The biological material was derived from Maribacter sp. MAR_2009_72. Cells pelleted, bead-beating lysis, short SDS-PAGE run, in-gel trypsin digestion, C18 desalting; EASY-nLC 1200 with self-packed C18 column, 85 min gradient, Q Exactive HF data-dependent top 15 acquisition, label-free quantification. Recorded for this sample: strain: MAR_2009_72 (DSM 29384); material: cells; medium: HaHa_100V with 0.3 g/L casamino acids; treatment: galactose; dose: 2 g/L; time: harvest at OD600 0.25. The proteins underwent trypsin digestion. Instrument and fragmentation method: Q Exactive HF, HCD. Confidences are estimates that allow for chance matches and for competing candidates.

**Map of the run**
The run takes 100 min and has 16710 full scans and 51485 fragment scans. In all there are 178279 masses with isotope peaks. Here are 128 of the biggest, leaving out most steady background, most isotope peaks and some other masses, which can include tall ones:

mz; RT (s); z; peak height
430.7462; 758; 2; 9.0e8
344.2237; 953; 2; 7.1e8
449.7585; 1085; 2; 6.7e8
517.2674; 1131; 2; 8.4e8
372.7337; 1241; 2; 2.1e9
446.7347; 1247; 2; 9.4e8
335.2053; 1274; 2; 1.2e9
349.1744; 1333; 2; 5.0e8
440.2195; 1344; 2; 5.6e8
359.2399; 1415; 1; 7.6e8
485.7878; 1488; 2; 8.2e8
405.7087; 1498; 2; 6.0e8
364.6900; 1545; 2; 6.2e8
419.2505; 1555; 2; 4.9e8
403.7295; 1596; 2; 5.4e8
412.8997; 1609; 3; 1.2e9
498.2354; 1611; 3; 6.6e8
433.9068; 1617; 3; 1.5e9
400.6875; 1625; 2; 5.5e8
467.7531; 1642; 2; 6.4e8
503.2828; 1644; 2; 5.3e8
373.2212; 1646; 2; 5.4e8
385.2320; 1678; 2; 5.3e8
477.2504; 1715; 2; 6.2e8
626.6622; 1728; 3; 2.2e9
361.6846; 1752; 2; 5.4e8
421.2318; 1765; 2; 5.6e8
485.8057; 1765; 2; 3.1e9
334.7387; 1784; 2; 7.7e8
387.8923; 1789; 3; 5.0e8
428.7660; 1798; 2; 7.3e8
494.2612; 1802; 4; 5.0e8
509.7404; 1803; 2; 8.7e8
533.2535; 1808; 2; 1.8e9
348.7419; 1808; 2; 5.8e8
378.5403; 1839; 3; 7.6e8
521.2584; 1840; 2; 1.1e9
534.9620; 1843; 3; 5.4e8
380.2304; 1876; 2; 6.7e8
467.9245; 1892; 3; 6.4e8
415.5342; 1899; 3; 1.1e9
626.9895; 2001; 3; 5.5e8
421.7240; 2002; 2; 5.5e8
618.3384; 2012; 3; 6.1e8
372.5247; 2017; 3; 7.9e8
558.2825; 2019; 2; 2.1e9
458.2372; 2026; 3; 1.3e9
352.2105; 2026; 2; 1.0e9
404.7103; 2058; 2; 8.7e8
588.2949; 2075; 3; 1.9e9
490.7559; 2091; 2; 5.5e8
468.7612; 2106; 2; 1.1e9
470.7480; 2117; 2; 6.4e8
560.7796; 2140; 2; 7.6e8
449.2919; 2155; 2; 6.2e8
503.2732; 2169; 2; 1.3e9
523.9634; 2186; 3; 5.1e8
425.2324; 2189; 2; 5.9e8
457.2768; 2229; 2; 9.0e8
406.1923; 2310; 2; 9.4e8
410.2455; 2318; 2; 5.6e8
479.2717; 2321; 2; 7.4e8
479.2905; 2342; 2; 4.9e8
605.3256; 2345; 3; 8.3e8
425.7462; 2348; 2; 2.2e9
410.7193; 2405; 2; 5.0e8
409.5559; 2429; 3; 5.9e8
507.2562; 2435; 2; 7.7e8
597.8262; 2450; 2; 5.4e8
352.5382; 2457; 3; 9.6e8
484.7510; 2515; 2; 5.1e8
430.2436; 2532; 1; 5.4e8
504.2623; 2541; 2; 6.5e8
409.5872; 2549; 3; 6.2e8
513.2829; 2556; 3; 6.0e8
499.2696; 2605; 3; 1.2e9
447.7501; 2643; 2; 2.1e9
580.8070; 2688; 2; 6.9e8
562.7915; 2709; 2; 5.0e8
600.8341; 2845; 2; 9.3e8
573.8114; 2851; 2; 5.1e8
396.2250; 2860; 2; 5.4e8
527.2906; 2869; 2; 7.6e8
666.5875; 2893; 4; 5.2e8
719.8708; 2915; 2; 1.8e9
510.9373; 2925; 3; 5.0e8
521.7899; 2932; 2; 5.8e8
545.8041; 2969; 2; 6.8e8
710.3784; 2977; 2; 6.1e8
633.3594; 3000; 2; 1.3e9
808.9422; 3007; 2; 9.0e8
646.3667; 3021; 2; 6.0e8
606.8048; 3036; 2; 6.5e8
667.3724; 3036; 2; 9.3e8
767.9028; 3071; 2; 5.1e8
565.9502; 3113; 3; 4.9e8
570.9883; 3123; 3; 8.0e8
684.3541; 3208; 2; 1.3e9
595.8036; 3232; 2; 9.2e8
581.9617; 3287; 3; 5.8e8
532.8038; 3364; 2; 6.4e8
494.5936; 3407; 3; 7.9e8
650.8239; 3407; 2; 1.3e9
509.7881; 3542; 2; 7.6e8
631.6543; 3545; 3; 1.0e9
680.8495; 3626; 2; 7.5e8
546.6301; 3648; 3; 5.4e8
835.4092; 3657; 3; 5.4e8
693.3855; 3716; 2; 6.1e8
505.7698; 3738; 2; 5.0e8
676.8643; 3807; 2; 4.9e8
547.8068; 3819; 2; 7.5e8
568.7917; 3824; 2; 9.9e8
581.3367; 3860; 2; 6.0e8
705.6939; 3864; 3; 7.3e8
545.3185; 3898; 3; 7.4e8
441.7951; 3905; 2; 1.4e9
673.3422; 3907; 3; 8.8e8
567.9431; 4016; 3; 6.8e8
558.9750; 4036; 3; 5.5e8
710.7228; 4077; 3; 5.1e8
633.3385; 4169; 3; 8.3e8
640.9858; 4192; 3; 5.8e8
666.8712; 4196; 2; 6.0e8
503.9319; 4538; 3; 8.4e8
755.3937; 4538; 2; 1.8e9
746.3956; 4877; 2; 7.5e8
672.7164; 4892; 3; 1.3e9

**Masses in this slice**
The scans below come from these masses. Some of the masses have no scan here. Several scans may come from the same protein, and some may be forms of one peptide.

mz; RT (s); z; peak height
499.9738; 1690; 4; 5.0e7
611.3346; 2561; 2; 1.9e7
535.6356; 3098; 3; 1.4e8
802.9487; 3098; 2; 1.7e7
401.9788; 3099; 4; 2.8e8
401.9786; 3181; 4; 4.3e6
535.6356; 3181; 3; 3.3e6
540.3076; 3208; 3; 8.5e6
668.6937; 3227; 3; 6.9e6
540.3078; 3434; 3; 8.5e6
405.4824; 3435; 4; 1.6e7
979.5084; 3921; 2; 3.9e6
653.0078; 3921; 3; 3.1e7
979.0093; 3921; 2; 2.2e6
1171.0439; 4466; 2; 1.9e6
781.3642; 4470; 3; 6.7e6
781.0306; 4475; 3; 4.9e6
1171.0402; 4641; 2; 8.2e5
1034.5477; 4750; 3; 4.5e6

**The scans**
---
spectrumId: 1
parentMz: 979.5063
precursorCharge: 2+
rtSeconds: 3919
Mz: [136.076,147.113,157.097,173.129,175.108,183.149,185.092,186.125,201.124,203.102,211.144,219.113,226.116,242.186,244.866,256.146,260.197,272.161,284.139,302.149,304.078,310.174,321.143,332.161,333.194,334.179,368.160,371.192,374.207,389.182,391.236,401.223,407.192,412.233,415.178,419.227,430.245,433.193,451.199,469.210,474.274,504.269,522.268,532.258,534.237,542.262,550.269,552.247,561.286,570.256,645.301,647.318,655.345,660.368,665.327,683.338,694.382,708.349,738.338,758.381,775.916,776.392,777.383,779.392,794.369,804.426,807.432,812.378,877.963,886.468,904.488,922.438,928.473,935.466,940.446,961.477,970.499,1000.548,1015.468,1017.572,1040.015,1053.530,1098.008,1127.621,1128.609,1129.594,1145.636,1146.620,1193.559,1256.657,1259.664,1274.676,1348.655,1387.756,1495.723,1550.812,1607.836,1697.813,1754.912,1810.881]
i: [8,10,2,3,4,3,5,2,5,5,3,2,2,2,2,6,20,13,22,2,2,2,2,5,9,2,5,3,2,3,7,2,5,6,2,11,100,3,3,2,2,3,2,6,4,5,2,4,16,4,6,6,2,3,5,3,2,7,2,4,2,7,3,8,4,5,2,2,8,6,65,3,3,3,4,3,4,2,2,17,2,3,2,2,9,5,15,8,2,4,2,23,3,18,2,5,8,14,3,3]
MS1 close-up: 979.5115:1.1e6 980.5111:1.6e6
Top candidate: TTFGYLEQIPFREDLK isolated at M+1 99%
Peak annotations:
147.113,y_1 +K
260.197,y_2 +L
504.269,y_4 +ED
660.368,y_5 +R
807.432,y_6 +F
904.488,y_7 +P
1017.572,y_8 +I
1145.636,y_9 +Q
1274.676,y_10 +E
1387.756,y_11 +L
694.382,y_11(2+)
1550.812,y_12 +Y
775.916,y_12(2+)
1607.836,y_13 +G
804.426,y_13(2+)
1754.912,y_14 +F
877.963,y_14(2+)
928.473,y_15(2+) +T
203.102,b_2 +TT
407.192,b_4 +FG
570.256,b_5 +Y
683.338,b_6 +L
812.378,b_7 +E
940.446,b_8 +Q
1053.530,b_9 +I
1697.813,b_14
1810.881,b_15 +L
242.186,y_2-18
886.468,y_7-18
1000.548,y_8-17
1127.621,y_9-18
1128.609,y_9-17
1256.657,y_10-18
185.092,b_2-18
332.161,b_3-18
389.182,b_4-18
552.247,b_5-18
665.327,b_6-18
794.369,b_7-18
922.438,b_8-18
175.108,a_2
542.262,a_5
655.345,a_6
970.499,precursor-17(2+)
183.149,internal IP-28
211.144,internal IP
334.179,internal GYL
368.160,internal FGY
371.192,internal LEQ
469.210,internal TFGY
645.301,internal PFRED
758.381,internal PFREDL
136.076,imm Y

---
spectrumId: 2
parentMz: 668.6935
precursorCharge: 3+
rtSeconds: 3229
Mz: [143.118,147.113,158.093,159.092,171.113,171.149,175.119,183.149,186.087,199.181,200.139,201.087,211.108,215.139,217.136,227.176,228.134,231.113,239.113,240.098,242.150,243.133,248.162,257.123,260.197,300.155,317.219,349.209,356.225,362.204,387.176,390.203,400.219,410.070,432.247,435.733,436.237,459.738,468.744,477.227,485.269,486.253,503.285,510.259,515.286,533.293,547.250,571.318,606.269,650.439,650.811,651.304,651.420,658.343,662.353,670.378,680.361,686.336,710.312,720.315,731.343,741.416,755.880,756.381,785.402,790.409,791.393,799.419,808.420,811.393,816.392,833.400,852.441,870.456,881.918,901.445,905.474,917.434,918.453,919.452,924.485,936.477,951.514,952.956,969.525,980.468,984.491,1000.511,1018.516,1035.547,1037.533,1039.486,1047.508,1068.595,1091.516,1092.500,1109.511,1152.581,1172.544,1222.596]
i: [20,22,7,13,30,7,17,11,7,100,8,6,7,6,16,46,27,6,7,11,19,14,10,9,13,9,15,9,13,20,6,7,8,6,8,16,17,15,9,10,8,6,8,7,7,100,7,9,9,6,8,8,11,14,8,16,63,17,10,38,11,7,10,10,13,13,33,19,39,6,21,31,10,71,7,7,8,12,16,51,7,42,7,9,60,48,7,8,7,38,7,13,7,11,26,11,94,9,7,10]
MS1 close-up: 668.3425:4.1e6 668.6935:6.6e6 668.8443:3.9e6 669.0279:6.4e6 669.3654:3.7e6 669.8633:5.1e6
Top candidate: LAKEEVEAVVQQFPSTTK 99%
Peak annotations:
147.113,y_1 +K
248.162,y_2 +T
349.209,y_3 +T
436.237,y_4 +S
533.293,y_5 +P
680.361,y_6 +F
808.420,y_7 +Q
936.477,y_8 +Q
468.744,y_8(2+)
1035.547,y_9 +V
670.378,b_6
799.419,b_7 +E
400.219,b_7(2+)
870.456,b_8 +A
435.733,b_8(2+)
969.525,b_9 +V
485.269,b_9(2+)
1068.595,b_10 +V
515.286,y_5-18
662.353,y_6-18
790.409,y_7-18
791.393,y_7-17
919.452,y_8-17
459.738,y_8-18(2+)
1018.516,y_9-17
852.441,b_8-18
951.514,b_9-18
143.118,internal AV-28
171.113,internal AV
200.139,internal AK
201.087,internal EA
228.134,internal VQ
257.123,internal QQ
300.155,internal VEA
486.253,internal KEEV

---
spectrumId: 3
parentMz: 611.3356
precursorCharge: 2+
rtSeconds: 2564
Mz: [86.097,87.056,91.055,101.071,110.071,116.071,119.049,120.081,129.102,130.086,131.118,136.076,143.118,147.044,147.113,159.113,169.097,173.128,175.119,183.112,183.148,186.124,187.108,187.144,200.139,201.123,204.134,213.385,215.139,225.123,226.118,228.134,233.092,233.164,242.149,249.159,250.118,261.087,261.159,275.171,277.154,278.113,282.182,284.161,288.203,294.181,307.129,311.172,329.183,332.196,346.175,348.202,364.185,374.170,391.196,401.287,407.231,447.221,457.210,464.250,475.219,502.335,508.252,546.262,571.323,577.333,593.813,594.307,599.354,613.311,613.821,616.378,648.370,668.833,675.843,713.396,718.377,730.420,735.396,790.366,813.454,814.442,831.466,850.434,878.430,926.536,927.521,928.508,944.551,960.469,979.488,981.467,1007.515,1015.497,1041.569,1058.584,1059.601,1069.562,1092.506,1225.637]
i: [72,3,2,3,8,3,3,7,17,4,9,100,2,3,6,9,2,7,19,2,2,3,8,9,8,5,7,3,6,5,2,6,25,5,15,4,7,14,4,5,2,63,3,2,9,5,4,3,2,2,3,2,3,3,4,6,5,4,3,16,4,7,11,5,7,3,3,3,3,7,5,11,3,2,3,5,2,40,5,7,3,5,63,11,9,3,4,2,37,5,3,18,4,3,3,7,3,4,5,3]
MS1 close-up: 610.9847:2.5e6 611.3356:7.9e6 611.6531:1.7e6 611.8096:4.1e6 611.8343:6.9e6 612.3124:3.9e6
Top candidate: YNLTNNTILR 99%
Peak annotations:
175.119,y_1 +R
288.203,y_2 +L
401.287,y_3 +I
502.335,y_4 +T
616.378,y_5 +N
730.420,y_6 +N
831.466,y_7 +T
944.551,y_8 +L
1058.584,y_9 +N
278.113,b_2 +YN
391.196,b_3 +L
599.354,y_5-17
713.396,y_6-17
813.454,y_7-18
814.442,y_7-17
407.231,y_7-18(2+)
926.536,y_8-18
927.521,y_8-17
1041.569,y_9-17
261.087,b_2-17
374.170,b_3-17
475.219,b_4-17
250.118,a_2
187.144,internal LT-28
200.139,internal NL-28
215.139,internal LT
228.134,internal NL
311.172,internal NLT-18
329.183,internal NLT
86.097,imm L/I
87.056,imm N
136.076,imm Y

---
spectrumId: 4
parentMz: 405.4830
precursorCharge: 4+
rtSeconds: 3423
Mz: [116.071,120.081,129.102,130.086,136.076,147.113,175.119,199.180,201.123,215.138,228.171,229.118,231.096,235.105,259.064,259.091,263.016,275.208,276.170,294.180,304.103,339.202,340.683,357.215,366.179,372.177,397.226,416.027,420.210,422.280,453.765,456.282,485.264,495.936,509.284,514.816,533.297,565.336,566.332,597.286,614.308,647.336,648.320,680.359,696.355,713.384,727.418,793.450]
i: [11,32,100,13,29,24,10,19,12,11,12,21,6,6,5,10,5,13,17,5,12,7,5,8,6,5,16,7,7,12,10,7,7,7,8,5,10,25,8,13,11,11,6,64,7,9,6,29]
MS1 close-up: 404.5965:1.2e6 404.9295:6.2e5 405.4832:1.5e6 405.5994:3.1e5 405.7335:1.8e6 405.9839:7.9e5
Top candidate: VKIDQELLDE[Methyl]FKK 90%
Peak annotations:
147.113,y_1 +K
275.208,y_2 +K
422.280,y_3 +F
565.336,y_4 +E[Methyl]
680.359,y_5 +D
340.683,y_5(2+)
793.450,y_6 +L
397.226,y_6(2+)
453.765,y_7(2+) +L
228.171,b_2 +VK
456.282,b_4 +ID
713.384,b_6 +QE
129.102,y_1-18
130.086,y_1-17
509.284,y_8-18(2+)
566.332,b_5-18
696.355,b_6-17
201.123,internal ID-28
229.118,internal ID
231.096,internal DE[Methyl]-28
259.091,internal DE[Methyl]
276.170,internal FK
357.215,internal KID
372.177,internal LDE[Methyl]
485.264,internal LLDE[Methyl]
120.081,imm F

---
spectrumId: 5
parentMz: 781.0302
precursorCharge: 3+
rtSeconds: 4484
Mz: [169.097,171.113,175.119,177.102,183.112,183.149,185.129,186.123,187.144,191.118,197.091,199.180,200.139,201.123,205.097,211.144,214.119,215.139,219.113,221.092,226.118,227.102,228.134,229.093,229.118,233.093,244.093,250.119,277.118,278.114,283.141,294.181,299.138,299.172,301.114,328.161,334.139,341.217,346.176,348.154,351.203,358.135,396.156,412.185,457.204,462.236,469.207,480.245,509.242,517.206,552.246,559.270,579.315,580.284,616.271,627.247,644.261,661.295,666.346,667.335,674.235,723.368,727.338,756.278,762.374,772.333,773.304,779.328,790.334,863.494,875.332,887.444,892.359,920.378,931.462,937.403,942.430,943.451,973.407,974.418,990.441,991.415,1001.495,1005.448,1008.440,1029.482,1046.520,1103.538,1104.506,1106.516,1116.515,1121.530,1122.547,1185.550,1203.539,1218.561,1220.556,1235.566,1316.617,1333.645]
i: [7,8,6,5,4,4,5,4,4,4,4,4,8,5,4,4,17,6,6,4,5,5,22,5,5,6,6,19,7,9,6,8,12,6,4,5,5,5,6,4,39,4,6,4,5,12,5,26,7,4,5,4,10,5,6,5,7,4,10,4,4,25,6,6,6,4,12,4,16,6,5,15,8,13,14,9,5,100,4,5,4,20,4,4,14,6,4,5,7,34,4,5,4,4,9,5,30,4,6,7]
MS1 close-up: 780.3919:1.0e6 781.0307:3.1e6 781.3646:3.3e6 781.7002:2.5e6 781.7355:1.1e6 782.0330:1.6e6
Top candidate: VNNEGFEFALNYYGGSVEGFK 99%
Peak annotations:
294.181,y_2 +FK
351.203,y_3 +G
480.245,y_4 +E
579.315,y_5 +V
666.346,y_6 +S
723.368,y_7 +G
943.451,y_9 +YG
1106.516,y_10 +Y
1220.556,y_11 +N
1333.645,y_12 +L
214.119,b_2 +VN
328.161,b_3 +N
457.204,b_4 +E
661.295,b_6 +GF
790.334,b_7 +E
937.403,b_8 +F
1008.440,b_9 +A
1121.530,b_10 +L
1235.566,b_11 +N
462.236,y_4-18
762.374,y_8-18
1203.539,y_11-17
1316.617,y_12-17
197.091,b_2-17
644.261,b_6-17
772.333,b_7-18
773.304,b_7-17
920.378,b_8-17
990.441,b_9-18
991.415,b_9-17
1104.506,b_10-17
186.123,a_2
177.102,internal GF-28
185.129,internal AL
191.118,internal FA-28
200.139,internal LN-28
201.123,internal VE-28
205.097,internal GF
219.113,internal FA
221.092,internal YG
228.134,internal LN
229.093,internal NN
229.118,internal VE
244.093,internal NE
250.119,internal NY-28
277.118,internal FE
278.114,internal NY
299.172,internal ALN
301.114,internal NEG
334.139,internal EGF
348.154,internal EFA
358.135,internal NNE

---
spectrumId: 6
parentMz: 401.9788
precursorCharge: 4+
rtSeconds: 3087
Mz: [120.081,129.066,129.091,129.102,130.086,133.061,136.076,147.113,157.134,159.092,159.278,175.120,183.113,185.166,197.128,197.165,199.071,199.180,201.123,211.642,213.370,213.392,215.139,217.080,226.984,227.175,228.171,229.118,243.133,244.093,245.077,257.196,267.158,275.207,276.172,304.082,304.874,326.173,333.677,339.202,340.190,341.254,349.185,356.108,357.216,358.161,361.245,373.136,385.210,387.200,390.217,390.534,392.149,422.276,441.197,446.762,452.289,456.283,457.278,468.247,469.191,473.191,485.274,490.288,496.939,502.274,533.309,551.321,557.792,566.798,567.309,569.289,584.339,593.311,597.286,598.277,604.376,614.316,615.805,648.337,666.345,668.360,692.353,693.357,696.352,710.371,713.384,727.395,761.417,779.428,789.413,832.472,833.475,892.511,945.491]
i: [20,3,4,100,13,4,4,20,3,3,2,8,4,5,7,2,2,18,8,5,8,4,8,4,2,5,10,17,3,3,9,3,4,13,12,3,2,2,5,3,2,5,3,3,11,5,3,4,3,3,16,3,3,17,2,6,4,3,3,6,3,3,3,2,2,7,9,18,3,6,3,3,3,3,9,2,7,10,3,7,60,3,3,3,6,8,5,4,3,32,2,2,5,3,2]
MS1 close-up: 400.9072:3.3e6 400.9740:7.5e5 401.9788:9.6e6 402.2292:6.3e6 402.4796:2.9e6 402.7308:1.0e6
Relative to scan 4, this peptide measures about 14.02 Da lighter. The peaks in common include that scan's b_2, b_4, b_6, y_1, y_2 and y_3. Shifted by that mass, divided by the ion's charge: that scan's y_4 to 551.321, y_5 to 666.345, y_5(2+) to 333.677, y_6 to 779.428, y_6(2+) to 390.217.
Top candidate: VKIDQELLDEFKK 99%
Peak annotations:
147.113,y_1 +K
275.207,y_2 +K
422.276,y_3 +F
211.642,y_3(2+)
551.321,y_4 +E
666.345,y_5 +D
333.677,y_5(2+)
779.428,y_6 +L
390.217,y_6(2+)
892.511,y_7 +L
446.762,y_7(2+)
228.171,b_2 +VK
341.254,b_3 +I
456.283,b_4 +D
584.339,b_5 +Q
713.384,b_6 +E
129.102,y_1-18
130.086,y_1-17
257.196,y_2-18
533.309,y_4-18
267.158,y_4-18(2+)
648.337,y_5-18
761.417,y_6-18
502.274,y_8-18(2+)
566.798,y_9-17(2+)
567.309,b_5-17
696.352,b_6-17
199.180,internal LL-28
201.123,internal ID-28
215.139,internal EL-28
217.080,internal DE-28
227.175,internal LL
229.118,internal ID
243.133,internal EL
244.093,internal DQ
245.077,internal DE
276.172,internal FK
357.216,internal KID
358.161,internal LDE
373.136,internal DQE
485.274,internal KIDQ
120.081,imm F

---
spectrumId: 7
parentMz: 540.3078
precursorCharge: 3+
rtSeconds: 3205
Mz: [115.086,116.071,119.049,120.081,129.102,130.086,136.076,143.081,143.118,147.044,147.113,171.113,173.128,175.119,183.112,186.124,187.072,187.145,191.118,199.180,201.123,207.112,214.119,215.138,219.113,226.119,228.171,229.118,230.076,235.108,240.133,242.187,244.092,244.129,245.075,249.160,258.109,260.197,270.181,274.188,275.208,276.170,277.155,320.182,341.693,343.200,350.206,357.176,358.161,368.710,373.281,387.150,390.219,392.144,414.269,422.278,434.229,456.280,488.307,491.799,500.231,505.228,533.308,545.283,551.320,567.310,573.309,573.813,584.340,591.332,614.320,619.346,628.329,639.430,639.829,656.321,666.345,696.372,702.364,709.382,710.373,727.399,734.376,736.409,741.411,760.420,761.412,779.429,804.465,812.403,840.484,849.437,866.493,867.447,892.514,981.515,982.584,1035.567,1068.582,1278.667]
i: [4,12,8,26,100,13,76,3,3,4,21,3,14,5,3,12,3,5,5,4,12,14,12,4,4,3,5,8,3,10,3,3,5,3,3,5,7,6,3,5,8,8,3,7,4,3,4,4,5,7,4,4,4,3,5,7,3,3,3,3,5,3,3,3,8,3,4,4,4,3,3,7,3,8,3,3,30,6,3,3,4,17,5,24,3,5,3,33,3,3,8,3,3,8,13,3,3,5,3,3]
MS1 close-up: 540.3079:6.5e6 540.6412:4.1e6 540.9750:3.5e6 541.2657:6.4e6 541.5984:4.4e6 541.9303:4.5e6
Same neutral mass as scan 4, at another charge, but 4 min earlier. A modification may sit on another residue here, which would move the fragments between the two sites. Shared peaks include that scan's b_2, b_4, y_1, y_2 and y_3.
Top candidate: VKIDQE[Methyl]LLDEFKK 90%
Peak annotations:
147.113,y_1 +K
275.208,y_2 +K
422.278,y_3 +F
551.320,y_4 +E
666.345,y_5 +D
779.429,y_6 +L
390.219,y_6(2+)
892.514,y_7 +L
1035.567,y_8 +E[Methyl]
1278.667,y_10 +DQ
639.829,y_10(2+)
696.372,y_11(2+) +I
760.420,y_12(2+) +K
228.171,b_2 +VK
456.280,b_4 +ID
584.340,b_5 +Q
727.399,b_6 +E[Methyl]
840.484,b_7 +L
1068.582,b_9 +LD
129.102,y_1-18
130.086,y_1-17
533.308,y_4-18
761.412,y_6-18
573.309,y_9-18(2+)
573.813,y_9-17(2+)
567.310,b_5-17
709.382,b_6-18
710.373,b_6-17
357.176,internal IDQ
358.161,internal LDE
387.150,internal DQE[Methyl]
392.144,internal DEF
505.228,internal LDEF
120.081,imm F

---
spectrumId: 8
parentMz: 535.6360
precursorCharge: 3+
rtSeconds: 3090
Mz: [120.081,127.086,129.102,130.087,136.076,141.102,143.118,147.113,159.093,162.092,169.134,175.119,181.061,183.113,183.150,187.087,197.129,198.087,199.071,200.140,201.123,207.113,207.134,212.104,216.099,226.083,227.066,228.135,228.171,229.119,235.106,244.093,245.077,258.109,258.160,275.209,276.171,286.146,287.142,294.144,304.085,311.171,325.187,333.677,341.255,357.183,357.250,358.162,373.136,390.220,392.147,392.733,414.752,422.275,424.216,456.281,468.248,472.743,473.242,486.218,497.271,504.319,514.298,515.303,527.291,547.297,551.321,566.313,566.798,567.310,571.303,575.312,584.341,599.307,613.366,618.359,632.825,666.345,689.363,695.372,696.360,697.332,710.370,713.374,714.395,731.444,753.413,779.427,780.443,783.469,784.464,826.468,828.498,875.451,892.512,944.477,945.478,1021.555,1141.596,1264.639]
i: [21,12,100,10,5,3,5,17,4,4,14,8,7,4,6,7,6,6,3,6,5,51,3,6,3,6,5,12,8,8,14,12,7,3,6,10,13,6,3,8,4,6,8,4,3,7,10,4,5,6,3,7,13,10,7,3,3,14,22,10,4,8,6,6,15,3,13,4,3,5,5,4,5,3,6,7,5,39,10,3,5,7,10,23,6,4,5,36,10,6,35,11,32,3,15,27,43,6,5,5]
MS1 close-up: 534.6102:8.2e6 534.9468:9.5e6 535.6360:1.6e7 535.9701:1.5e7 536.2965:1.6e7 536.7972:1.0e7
The same neutral mass as scan 6, in a different charge state and at about the same time. Recurring here: that scan's y_2, y_3, y_4, y_5, y_5(2+), y_6, y_6(2+) and y_7.
Top candidate: VKIDQELLDEFKK 99%
Peak annotations:
147.113,y_1 +K
275.209,y_2 +K
422.275,y_3 +F
551.321,y_4 +E
666.345,y_5 +D
333.677,y_5(2+)
779.427,y_6 +L
390.220,y_6(2+)
892.512,y_7 +L
1021.555,y_8 +E
575.312,y_9(2+) +Q
1264.639,y_10 +D
632.825,y_10(2+)
689.363,y_11(2+) +I
753.413,y_12(2+) +K
228.171,b_2 +VK
341.255,b_3 +I
456.281,b_4 +D
584.341,b_5 +Q
826.468,b_7 +EL
129.102,y_1-18
130.087,y_1-17
566.313,y_9-18(2+)
566.798,y_9-17(2+)
567.310,b_5-17
695.372,b_6-18
696.360,b_6-17
358.162,internal LDE
373.136,internal DQE
392.147,internal DEF
486.218,internal IDQE
120.081,imm F

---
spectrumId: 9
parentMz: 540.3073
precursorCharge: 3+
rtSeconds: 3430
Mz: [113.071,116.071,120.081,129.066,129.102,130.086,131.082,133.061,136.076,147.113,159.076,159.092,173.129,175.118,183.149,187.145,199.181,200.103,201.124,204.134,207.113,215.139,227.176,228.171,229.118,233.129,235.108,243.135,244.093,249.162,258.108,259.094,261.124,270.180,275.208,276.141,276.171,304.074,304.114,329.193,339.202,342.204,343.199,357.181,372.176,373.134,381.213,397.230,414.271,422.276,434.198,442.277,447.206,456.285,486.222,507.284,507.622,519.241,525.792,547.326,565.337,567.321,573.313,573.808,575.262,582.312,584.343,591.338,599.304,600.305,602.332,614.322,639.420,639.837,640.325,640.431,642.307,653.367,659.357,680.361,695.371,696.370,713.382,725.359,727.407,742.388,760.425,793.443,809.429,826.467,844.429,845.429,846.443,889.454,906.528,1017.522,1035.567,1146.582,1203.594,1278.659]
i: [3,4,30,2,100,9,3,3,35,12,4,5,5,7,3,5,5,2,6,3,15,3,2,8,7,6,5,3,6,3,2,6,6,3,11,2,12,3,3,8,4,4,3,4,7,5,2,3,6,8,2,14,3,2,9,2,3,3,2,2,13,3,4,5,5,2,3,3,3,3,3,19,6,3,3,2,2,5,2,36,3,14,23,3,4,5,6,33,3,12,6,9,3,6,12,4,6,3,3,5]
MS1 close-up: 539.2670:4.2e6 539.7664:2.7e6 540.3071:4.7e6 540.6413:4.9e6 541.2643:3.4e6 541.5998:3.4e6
The same precursor as scan 7, but 4 min later. A modification may sit on another residue here, which would move the fragments between the two sites. Shared peaks include that scan's y_1, y_2, y_3, y_8, y_10, y_10(2+), y_11(2+) and y_12(2+).
Top candidate: VKIDQELLDE[Methyl]FKK 90%
Peak annotations:
147.113,y_1 +K
275.208,y_2 +K
422.276,y_3 +F
565.337,y_4 +E[Methyl]
680.361,y_5 +D
793.443,y_6 +L
397.230,y_6(2+)
906.528,y_7 +L
1035.567,y_8 +E
582.312,y_9(2+) +Q
1278.659,y_10 +D
639.837,y_10(2+)
696.370,y_11(2+) +I
760.425,y_12(2+) +K
507.284,y_12(3+)
228.171,b_2 +VK
456.285,b_4 +ID
584.343,b_5 +Q
713.382,b_6 +E
826.467,b_7 +L
129.102,y_1-18
130.086,y_1-17
547.326,y_4-18
573.313,y_9-18(2+)
573.808,y_9-17(2+)
567.321,b_5-17
695.371,b_6-18
809.429,b_7-17
342.204,internal LLD
372.176,internal LDE[Methyl]
373.134,internal DQE
486.222,internal IDQE
120.081,imm F
507.622,y_12(3+) 13C

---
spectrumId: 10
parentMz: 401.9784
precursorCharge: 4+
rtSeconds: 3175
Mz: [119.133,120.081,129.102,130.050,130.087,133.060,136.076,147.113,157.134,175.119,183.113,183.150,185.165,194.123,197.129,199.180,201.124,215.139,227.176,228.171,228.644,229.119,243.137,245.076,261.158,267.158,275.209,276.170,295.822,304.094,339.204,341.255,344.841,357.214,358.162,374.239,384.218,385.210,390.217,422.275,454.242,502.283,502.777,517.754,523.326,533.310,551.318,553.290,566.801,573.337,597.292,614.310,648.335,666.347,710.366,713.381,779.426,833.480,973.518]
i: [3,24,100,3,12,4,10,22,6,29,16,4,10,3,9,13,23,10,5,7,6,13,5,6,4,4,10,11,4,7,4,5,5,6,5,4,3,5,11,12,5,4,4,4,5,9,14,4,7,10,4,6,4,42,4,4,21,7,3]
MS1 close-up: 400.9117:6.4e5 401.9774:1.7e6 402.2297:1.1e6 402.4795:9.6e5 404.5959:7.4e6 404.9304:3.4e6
Same precursor as scan 6. Recurring here: scan 6's b_6, y_1, y_2, y_3, y_4, y_5, y_6 and y_6(2+).
Top candidate: VKIDQELLDEFKK 99%
Peak annotations:
147.113,y_1 +K
275.209,y_2 +K
422.275,y_3 +F
551.318,y_4 +E
666.347,y_5 +D
779.426,y_6 +L
390.217,y_6(2+)
228.171,b_2 +VK
341.255,b_3 +I
228.644,b_4(2+) +D
713.381,b_6 +QE
129.102,y_1-18
130.087,y_1-17
533.310,y_4-18
267.158,y_4-18(2+)
648.335,y_5-18
566.801,y_9-17(2+)
357.214,internal KID
358.162,internal LDE
120.081,imm F

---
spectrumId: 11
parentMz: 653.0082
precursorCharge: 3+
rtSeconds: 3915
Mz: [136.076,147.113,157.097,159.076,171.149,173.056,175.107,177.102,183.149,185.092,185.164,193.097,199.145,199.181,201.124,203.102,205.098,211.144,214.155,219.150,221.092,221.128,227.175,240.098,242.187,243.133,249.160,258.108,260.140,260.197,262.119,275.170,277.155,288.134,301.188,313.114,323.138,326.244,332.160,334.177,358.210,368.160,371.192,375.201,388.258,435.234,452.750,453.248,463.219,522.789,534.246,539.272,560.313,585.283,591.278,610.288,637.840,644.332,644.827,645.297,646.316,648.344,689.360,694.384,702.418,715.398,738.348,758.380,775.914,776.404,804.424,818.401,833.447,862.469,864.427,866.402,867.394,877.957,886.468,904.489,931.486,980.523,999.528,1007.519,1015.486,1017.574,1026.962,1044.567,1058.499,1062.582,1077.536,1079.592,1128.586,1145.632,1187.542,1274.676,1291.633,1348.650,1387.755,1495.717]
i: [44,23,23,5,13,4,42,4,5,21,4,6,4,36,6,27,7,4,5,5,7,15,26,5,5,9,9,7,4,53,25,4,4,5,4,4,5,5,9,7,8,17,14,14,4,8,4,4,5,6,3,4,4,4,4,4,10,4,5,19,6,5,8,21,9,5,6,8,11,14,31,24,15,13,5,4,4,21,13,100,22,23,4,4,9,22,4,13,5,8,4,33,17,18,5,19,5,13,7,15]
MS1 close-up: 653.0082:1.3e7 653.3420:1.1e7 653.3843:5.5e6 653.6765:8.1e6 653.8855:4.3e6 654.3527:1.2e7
Top candidate: TTFGYLEQIPFREDLK 99%
Peak annotations:
147.113,y_1 +K
260.197,y_2 +L
904.489,y_7
452.750,y_7(2+)
1017.574,y_8 +I
1145.632,y_9 +Q
1274.676,y_10 +E
637.840,y_10(2+)
1387.755,y_11 +L
694.384,y_11(2+)
775.914,y_12(2+) +Y
804.424,y_13(2+) +G
877.957,y_14(2+) +F
203.102,b_2 +TT
242.187,y_2-18
185.092,b_2-18
332.160,b_3-18
175.107,a_2
177.102,internal FG-28
183.149,internal IP-28
193.097,internal GY-28
205.098,internal FG
211.144,internal IP
221.092,internal GY
240.098,internal EQ-18
243.133,internal LE
249.160,internal YL-28
258.108,internal EQ
277.155,internal YL
334.177,internal GYL
358.210,internal IPF
368.160,internal FGY
371.192,internal LEQ
463.219,internal GYLE
645.297,internal PFRED
758.380,internal PFREDL
136.076,imm Y
453.248,y_7(2+) 13C

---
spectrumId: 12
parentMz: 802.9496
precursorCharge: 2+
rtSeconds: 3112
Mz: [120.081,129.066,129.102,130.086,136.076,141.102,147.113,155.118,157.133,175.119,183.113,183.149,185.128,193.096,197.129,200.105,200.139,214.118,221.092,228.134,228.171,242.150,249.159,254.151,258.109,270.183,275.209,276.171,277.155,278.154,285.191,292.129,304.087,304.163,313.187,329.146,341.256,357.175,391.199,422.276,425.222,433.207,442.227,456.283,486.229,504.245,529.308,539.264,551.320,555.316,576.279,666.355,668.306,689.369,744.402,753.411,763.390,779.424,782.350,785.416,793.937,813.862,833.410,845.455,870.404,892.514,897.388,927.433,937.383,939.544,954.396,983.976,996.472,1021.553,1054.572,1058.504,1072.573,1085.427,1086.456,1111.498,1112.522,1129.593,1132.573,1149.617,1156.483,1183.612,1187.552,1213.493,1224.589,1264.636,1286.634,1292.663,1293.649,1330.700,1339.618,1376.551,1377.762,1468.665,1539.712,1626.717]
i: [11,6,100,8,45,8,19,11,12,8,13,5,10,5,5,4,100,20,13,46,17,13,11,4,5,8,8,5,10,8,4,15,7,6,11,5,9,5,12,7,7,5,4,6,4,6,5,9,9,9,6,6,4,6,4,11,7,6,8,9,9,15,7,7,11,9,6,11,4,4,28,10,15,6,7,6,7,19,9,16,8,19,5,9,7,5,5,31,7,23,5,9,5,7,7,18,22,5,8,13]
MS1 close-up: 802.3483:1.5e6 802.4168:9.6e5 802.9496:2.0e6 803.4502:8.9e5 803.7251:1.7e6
Same neutral mass as scan 10, at another charge. Shared peaks include that scan's b_2, b_3, y_1, y_2, y_3, y_4, y_5 and y_6.
Top candidate: VKIDQELLDEFKK 99%
Peak annotations:
147.113,y_1 +K
275.209,y_2 +K
422.276,y_3 +F
551.320,y_4 +E
666.355,y_5 +D
779.424,y_6 +L
892.514,y_7 +L
1021.553,y_8 +E
1149.617,y_9 +Q
1264.636,y_10 +D
689.369,y_11(2+) +I
753.411,y_12(2+) +K
228.171,b_2 +VK
341.256,b_3 +I
456.283,b_4 +D
939.544,b_8
1054.572,b_9 +D
1183.612,b_10 +E
1330.700,b_11 +F
129.102,y_1-18
130.086,y_1-17
1132.573,y_9-17
744.402,y_12-18(2+)
793.937,precursor-18(2+)
120.081,imm F
Likely also present: IAGAELNISAEDIDYSNKAEER (3+, m/z 803.39): y_1 175.119, b_2 185.128, b_3 242.150, y_2 304.163, b_4 313.187, y_3 433.207, b_5 442.227, b_6 555.316, y_7 833.410, y_8 996.472, y_9 1111.498, y_10 1224.589, y_11 1339.618, y_14 1626.717

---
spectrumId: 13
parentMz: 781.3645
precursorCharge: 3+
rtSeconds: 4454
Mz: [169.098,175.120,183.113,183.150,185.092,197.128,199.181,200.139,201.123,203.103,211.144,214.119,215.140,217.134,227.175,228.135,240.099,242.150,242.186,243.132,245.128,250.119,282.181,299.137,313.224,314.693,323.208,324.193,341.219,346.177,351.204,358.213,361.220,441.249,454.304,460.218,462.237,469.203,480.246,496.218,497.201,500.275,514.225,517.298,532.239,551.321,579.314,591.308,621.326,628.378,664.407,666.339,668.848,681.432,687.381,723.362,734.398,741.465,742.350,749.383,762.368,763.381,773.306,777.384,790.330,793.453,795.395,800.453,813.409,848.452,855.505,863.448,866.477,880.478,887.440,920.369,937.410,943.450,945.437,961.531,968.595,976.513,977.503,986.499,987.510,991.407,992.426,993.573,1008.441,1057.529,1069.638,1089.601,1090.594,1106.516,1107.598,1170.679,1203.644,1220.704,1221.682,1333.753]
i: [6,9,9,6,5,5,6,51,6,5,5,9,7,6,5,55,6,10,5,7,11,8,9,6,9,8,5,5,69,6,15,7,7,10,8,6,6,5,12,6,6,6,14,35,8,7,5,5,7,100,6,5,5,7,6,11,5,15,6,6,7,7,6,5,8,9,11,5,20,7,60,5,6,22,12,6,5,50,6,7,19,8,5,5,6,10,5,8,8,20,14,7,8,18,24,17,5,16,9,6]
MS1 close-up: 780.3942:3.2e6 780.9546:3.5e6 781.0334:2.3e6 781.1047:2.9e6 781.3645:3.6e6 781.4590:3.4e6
Top candidate: VNNEGFEFALNYYGGSVEGFK isolated at M+1 95%
Peak annotations:
351.204,y_3 +GFK
480.246,y_4 +E
579.314,y_5 +V
666.339,y_6 +S
723.362,y_7 +G
943.450,y_9 +YG
1106.516,y_10 +Y
214.119,b_2 +VN
514.225,b_5 +NEG
790.330,b_7 +FE
937.410,b_8 +F
1008.441,b_9 +A
462.237,y_4-18
762.368,y_8-18
496.218,b_5-18
497.201,b_5-17
773.306,b_7-17
920.369,b_8-17
991.407,b_9-17

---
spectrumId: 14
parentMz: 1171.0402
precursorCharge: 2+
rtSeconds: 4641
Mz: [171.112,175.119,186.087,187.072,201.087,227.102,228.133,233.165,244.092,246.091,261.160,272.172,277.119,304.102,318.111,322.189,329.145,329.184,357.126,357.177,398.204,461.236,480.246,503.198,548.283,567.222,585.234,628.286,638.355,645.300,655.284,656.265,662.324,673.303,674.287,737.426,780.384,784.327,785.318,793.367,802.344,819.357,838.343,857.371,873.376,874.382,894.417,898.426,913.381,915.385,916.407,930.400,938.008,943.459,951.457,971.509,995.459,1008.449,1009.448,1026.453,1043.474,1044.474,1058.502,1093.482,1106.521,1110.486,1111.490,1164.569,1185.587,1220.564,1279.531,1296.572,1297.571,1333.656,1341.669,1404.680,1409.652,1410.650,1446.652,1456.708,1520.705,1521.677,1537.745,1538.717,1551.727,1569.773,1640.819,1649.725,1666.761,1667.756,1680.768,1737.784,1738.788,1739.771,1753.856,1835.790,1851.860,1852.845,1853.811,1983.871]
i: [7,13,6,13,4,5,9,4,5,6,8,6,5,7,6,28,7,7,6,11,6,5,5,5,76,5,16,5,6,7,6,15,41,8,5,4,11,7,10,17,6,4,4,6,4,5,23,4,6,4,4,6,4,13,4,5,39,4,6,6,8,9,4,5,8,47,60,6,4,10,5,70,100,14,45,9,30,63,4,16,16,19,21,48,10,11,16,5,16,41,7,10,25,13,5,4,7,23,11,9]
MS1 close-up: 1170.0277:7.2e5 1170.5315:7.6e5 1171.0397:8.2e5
The same neutral mass as scan 5, at another charge, but 3 min later. Shared peaks include that scan's b_9, y_4, y_9, y_10, y_11 and y_12.
Top candidate: VNNEGFEFALNYYGGSVEGFK 90%
Peak annotations:
480.246,y_4
780.384,y_8
943.459,y_9 +Y
1106.521,y_10 +Y
1220.564,y_11 +N
1333.656,y_12 +L
1404.680,y_13 +A
1551.727,y_14 +F
1680.768,y_15 +E
1008.449,b_9
Likely also present: GLGEMNAEQLWDTTMNPEFR (2+, m/z 1170.03): b_2 171.112, y_1 175.119, b_3 228.133, y_2 322.189, b_4 357.177, y_4 548.283, y_5 662.324, b_7 673.303, y_6 793.367, b_8 802.344, y_7 894.417, b_9 930.400, y_8 995.459, y_9 1110.486, y_10 1296.572, y_11 1409.652, y_13 1666.761

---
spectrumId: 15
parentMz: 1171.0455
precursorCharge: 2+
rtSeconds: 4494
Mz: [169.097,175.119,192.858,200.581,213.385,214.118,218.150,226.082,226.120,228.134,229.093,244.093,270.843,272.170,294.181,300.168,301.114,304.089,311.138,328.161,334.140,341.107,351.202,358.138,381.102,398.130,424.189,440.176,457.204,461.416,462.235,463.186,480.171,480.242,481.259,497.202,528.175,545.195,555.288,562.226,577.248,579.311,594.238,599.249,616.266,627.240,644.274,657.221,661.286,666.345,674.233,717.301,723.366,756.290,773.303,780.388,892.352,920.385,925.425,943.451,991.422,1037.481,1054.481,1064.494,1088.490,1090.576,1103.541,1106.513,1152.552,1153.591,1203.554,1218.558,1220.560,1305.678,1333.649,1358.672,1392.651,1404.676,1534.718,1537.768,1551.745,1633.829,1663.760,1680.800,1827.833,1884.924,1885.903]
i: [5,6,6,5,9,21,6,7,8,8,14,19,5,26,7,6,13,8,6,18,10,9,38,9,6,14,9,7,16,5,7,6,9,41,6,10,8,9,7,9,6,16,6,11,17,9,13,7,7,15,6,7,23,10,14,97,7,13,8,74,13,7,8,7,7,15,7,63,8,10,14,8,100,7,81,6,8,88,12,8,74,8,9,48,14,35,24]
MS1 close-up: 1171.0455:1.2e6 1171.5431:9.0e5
Same neutral mass as scan 5, at another charge and at about the same time. The peaks in common include scan 5's y_4, y_5, y_6, y_7, y_9, y_10, y_11 and y_12.
Top candidate: VNNEGFEFALNYYGGSVEGFK 99%
Peak annotations:
294.181,y_2 +FK
351.202,y_3 +G
480.242,y_4 +E
579.311,y_5 +V
666.345,y_6 +S
723.366,y_7 +G
780.388,y_8 +G
943.451,y_9 +Y
1106.513,y_10 +Y
1220.560,y_11 +N
1333.649,y_12 +L
1404.676,y_13 +A
1551.745,y_14 +F
1680.800,y_15 +E
1064.494,y_19(2+)
214.118,b_2 +VN
328.161,b_3 +N
457.204,b_4 +E
462.235,y_4-18
1534.718,y_14-17
1663.760,y_15-17
311.138,b_3-17
440.176,b_4-17
497.202,b_5-17
773.303,b_7-17
920.385,b_8-17
991.422,b_9-17
300.168,a_3
226.082,internal NE-18
228.134,internal LN
229.093,internal NN
244.093,internal NE
301.114,internal NEG
334.140,internal EGF
424.189,internal FEF

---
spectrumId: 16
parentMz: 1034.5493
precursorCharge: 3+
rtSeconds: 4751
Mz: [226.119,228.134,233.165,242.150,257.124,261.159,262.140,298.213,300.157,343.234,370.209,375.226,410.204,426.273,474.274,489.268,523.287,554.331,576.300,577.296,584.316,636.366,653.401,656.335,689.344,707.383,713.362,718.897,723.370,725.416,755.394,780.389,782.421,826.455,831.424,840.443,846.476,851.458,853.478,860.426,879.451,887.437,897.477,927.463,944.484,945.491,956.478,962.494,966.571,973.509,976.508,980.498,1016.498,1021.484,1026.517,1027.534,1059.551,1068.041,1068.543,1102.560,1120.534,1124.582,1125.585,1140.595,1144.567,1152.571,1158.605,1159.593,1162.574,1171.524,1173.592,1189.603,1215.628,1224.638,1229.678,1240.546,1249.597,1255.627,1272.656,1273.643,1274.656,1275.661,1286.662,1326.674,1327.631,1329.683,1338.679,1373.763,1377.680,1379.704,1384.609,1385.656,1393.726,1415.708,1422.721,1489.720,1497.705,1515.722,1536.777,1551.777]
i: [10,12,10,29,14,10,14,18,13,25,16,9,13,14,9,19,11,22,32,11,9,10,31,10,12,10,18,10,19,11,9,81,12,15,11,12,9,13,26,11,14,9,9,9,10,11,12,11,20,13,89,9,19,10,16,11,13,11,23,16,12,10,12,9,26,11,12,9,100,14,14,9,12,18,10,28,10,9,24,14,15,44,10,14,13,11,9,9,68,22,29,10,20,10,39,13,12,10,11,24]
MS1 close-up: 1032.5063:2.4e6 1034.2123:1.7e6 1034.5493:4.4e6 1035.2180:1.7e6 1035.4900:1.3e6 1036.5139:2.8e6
Top candidate: ALLQQVAEIGKNNGLEFLEGPVGFSNLDK isolated at M+1 70%; else ALLQQVAEIGKNN[Deamidated]GLEFLEGPVGFSNLDK 25%
Deamidation and a 13C precursor both add about 1 Da.
Peak annotations under the best match:
262.140,y_2 +DK
375.226,y_3 +L
489.268,y_4 +N
576.300,y_5 +S
723.370,y_6 +F
780.389,y_7 +G
879.451,y_8 +V
976.508,y_9 +P
1162.574,y_11 +EG
1275.661,y_12 +L
1422.721,y_13 +F
1551.777,y_14 +E
1068.041,y_20(2+)
1124.582,y_21(2+) +I
1224.638,y_23(2+) +AE
298.213,b_3 +ALL
426.273,b_4 +Q
554.331,b_5 +Q
653.401,b_6 +V
853.478,b_8 +AE
966.571,b_9 +I
718.897,b_14(2+)
1016.498,y_10-17
1144.567,y_11-18
1215.628,y_23-18(2+)
1329.683,y_25-17(2+)
636.366,b_6-17
228.134,internal QV
233.165,internal FL-28
242.150,internal LQ
257.124,internal QQ
261.159,internal FL
300.157,internal VAE
370.209,internal LQQ
1068.543,y_20(2+) 13C

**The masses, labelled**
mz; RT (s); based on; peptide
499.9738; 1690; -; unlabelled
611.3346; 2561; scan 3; YNLTNNTILR
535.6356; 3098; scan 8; VKIDQELLDEFKK
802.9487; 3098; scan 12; VKIDQELLDEFKK
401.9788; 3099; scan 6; VKIDQELLDEFKK
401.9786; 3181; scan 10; VKIDQELLDEFKK
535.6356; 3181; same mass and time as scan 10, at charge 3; VKIDQELLDEFKK
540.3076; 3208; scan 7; VKIDQE[Methyl]LLDEFKK
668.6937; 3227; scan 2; LAKEEVEAVVQQFPSTTK
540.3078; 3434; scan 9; VKIDQELLDE[Methyl]FKK
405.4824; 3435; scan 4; VKIDQELLDE[Methyl]FKK
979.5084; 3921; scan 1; TTFGYLEQIPFREDLK isolated at M+1
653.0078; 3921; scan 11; TTFGYLEQIPFREDLK
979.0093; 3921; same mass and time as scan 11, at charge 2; TTFGYLEQIPFREDLK
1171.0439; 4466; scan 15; VNNEGFEFALNYYGGSVEGFK
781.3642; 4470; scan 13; VNNEGFEFALNYYGGSVEGFK isolated at M+1
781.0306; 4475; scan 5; VNNEGFEFALNYYGGSVEGFK
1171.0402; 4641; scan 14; VNNEGFEFALNYYGGSVEGFK
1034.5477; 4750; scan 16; ALLQQVAEIGKNNGLEFLEGPVGFSNLDK isolated at M+1 (uncertain)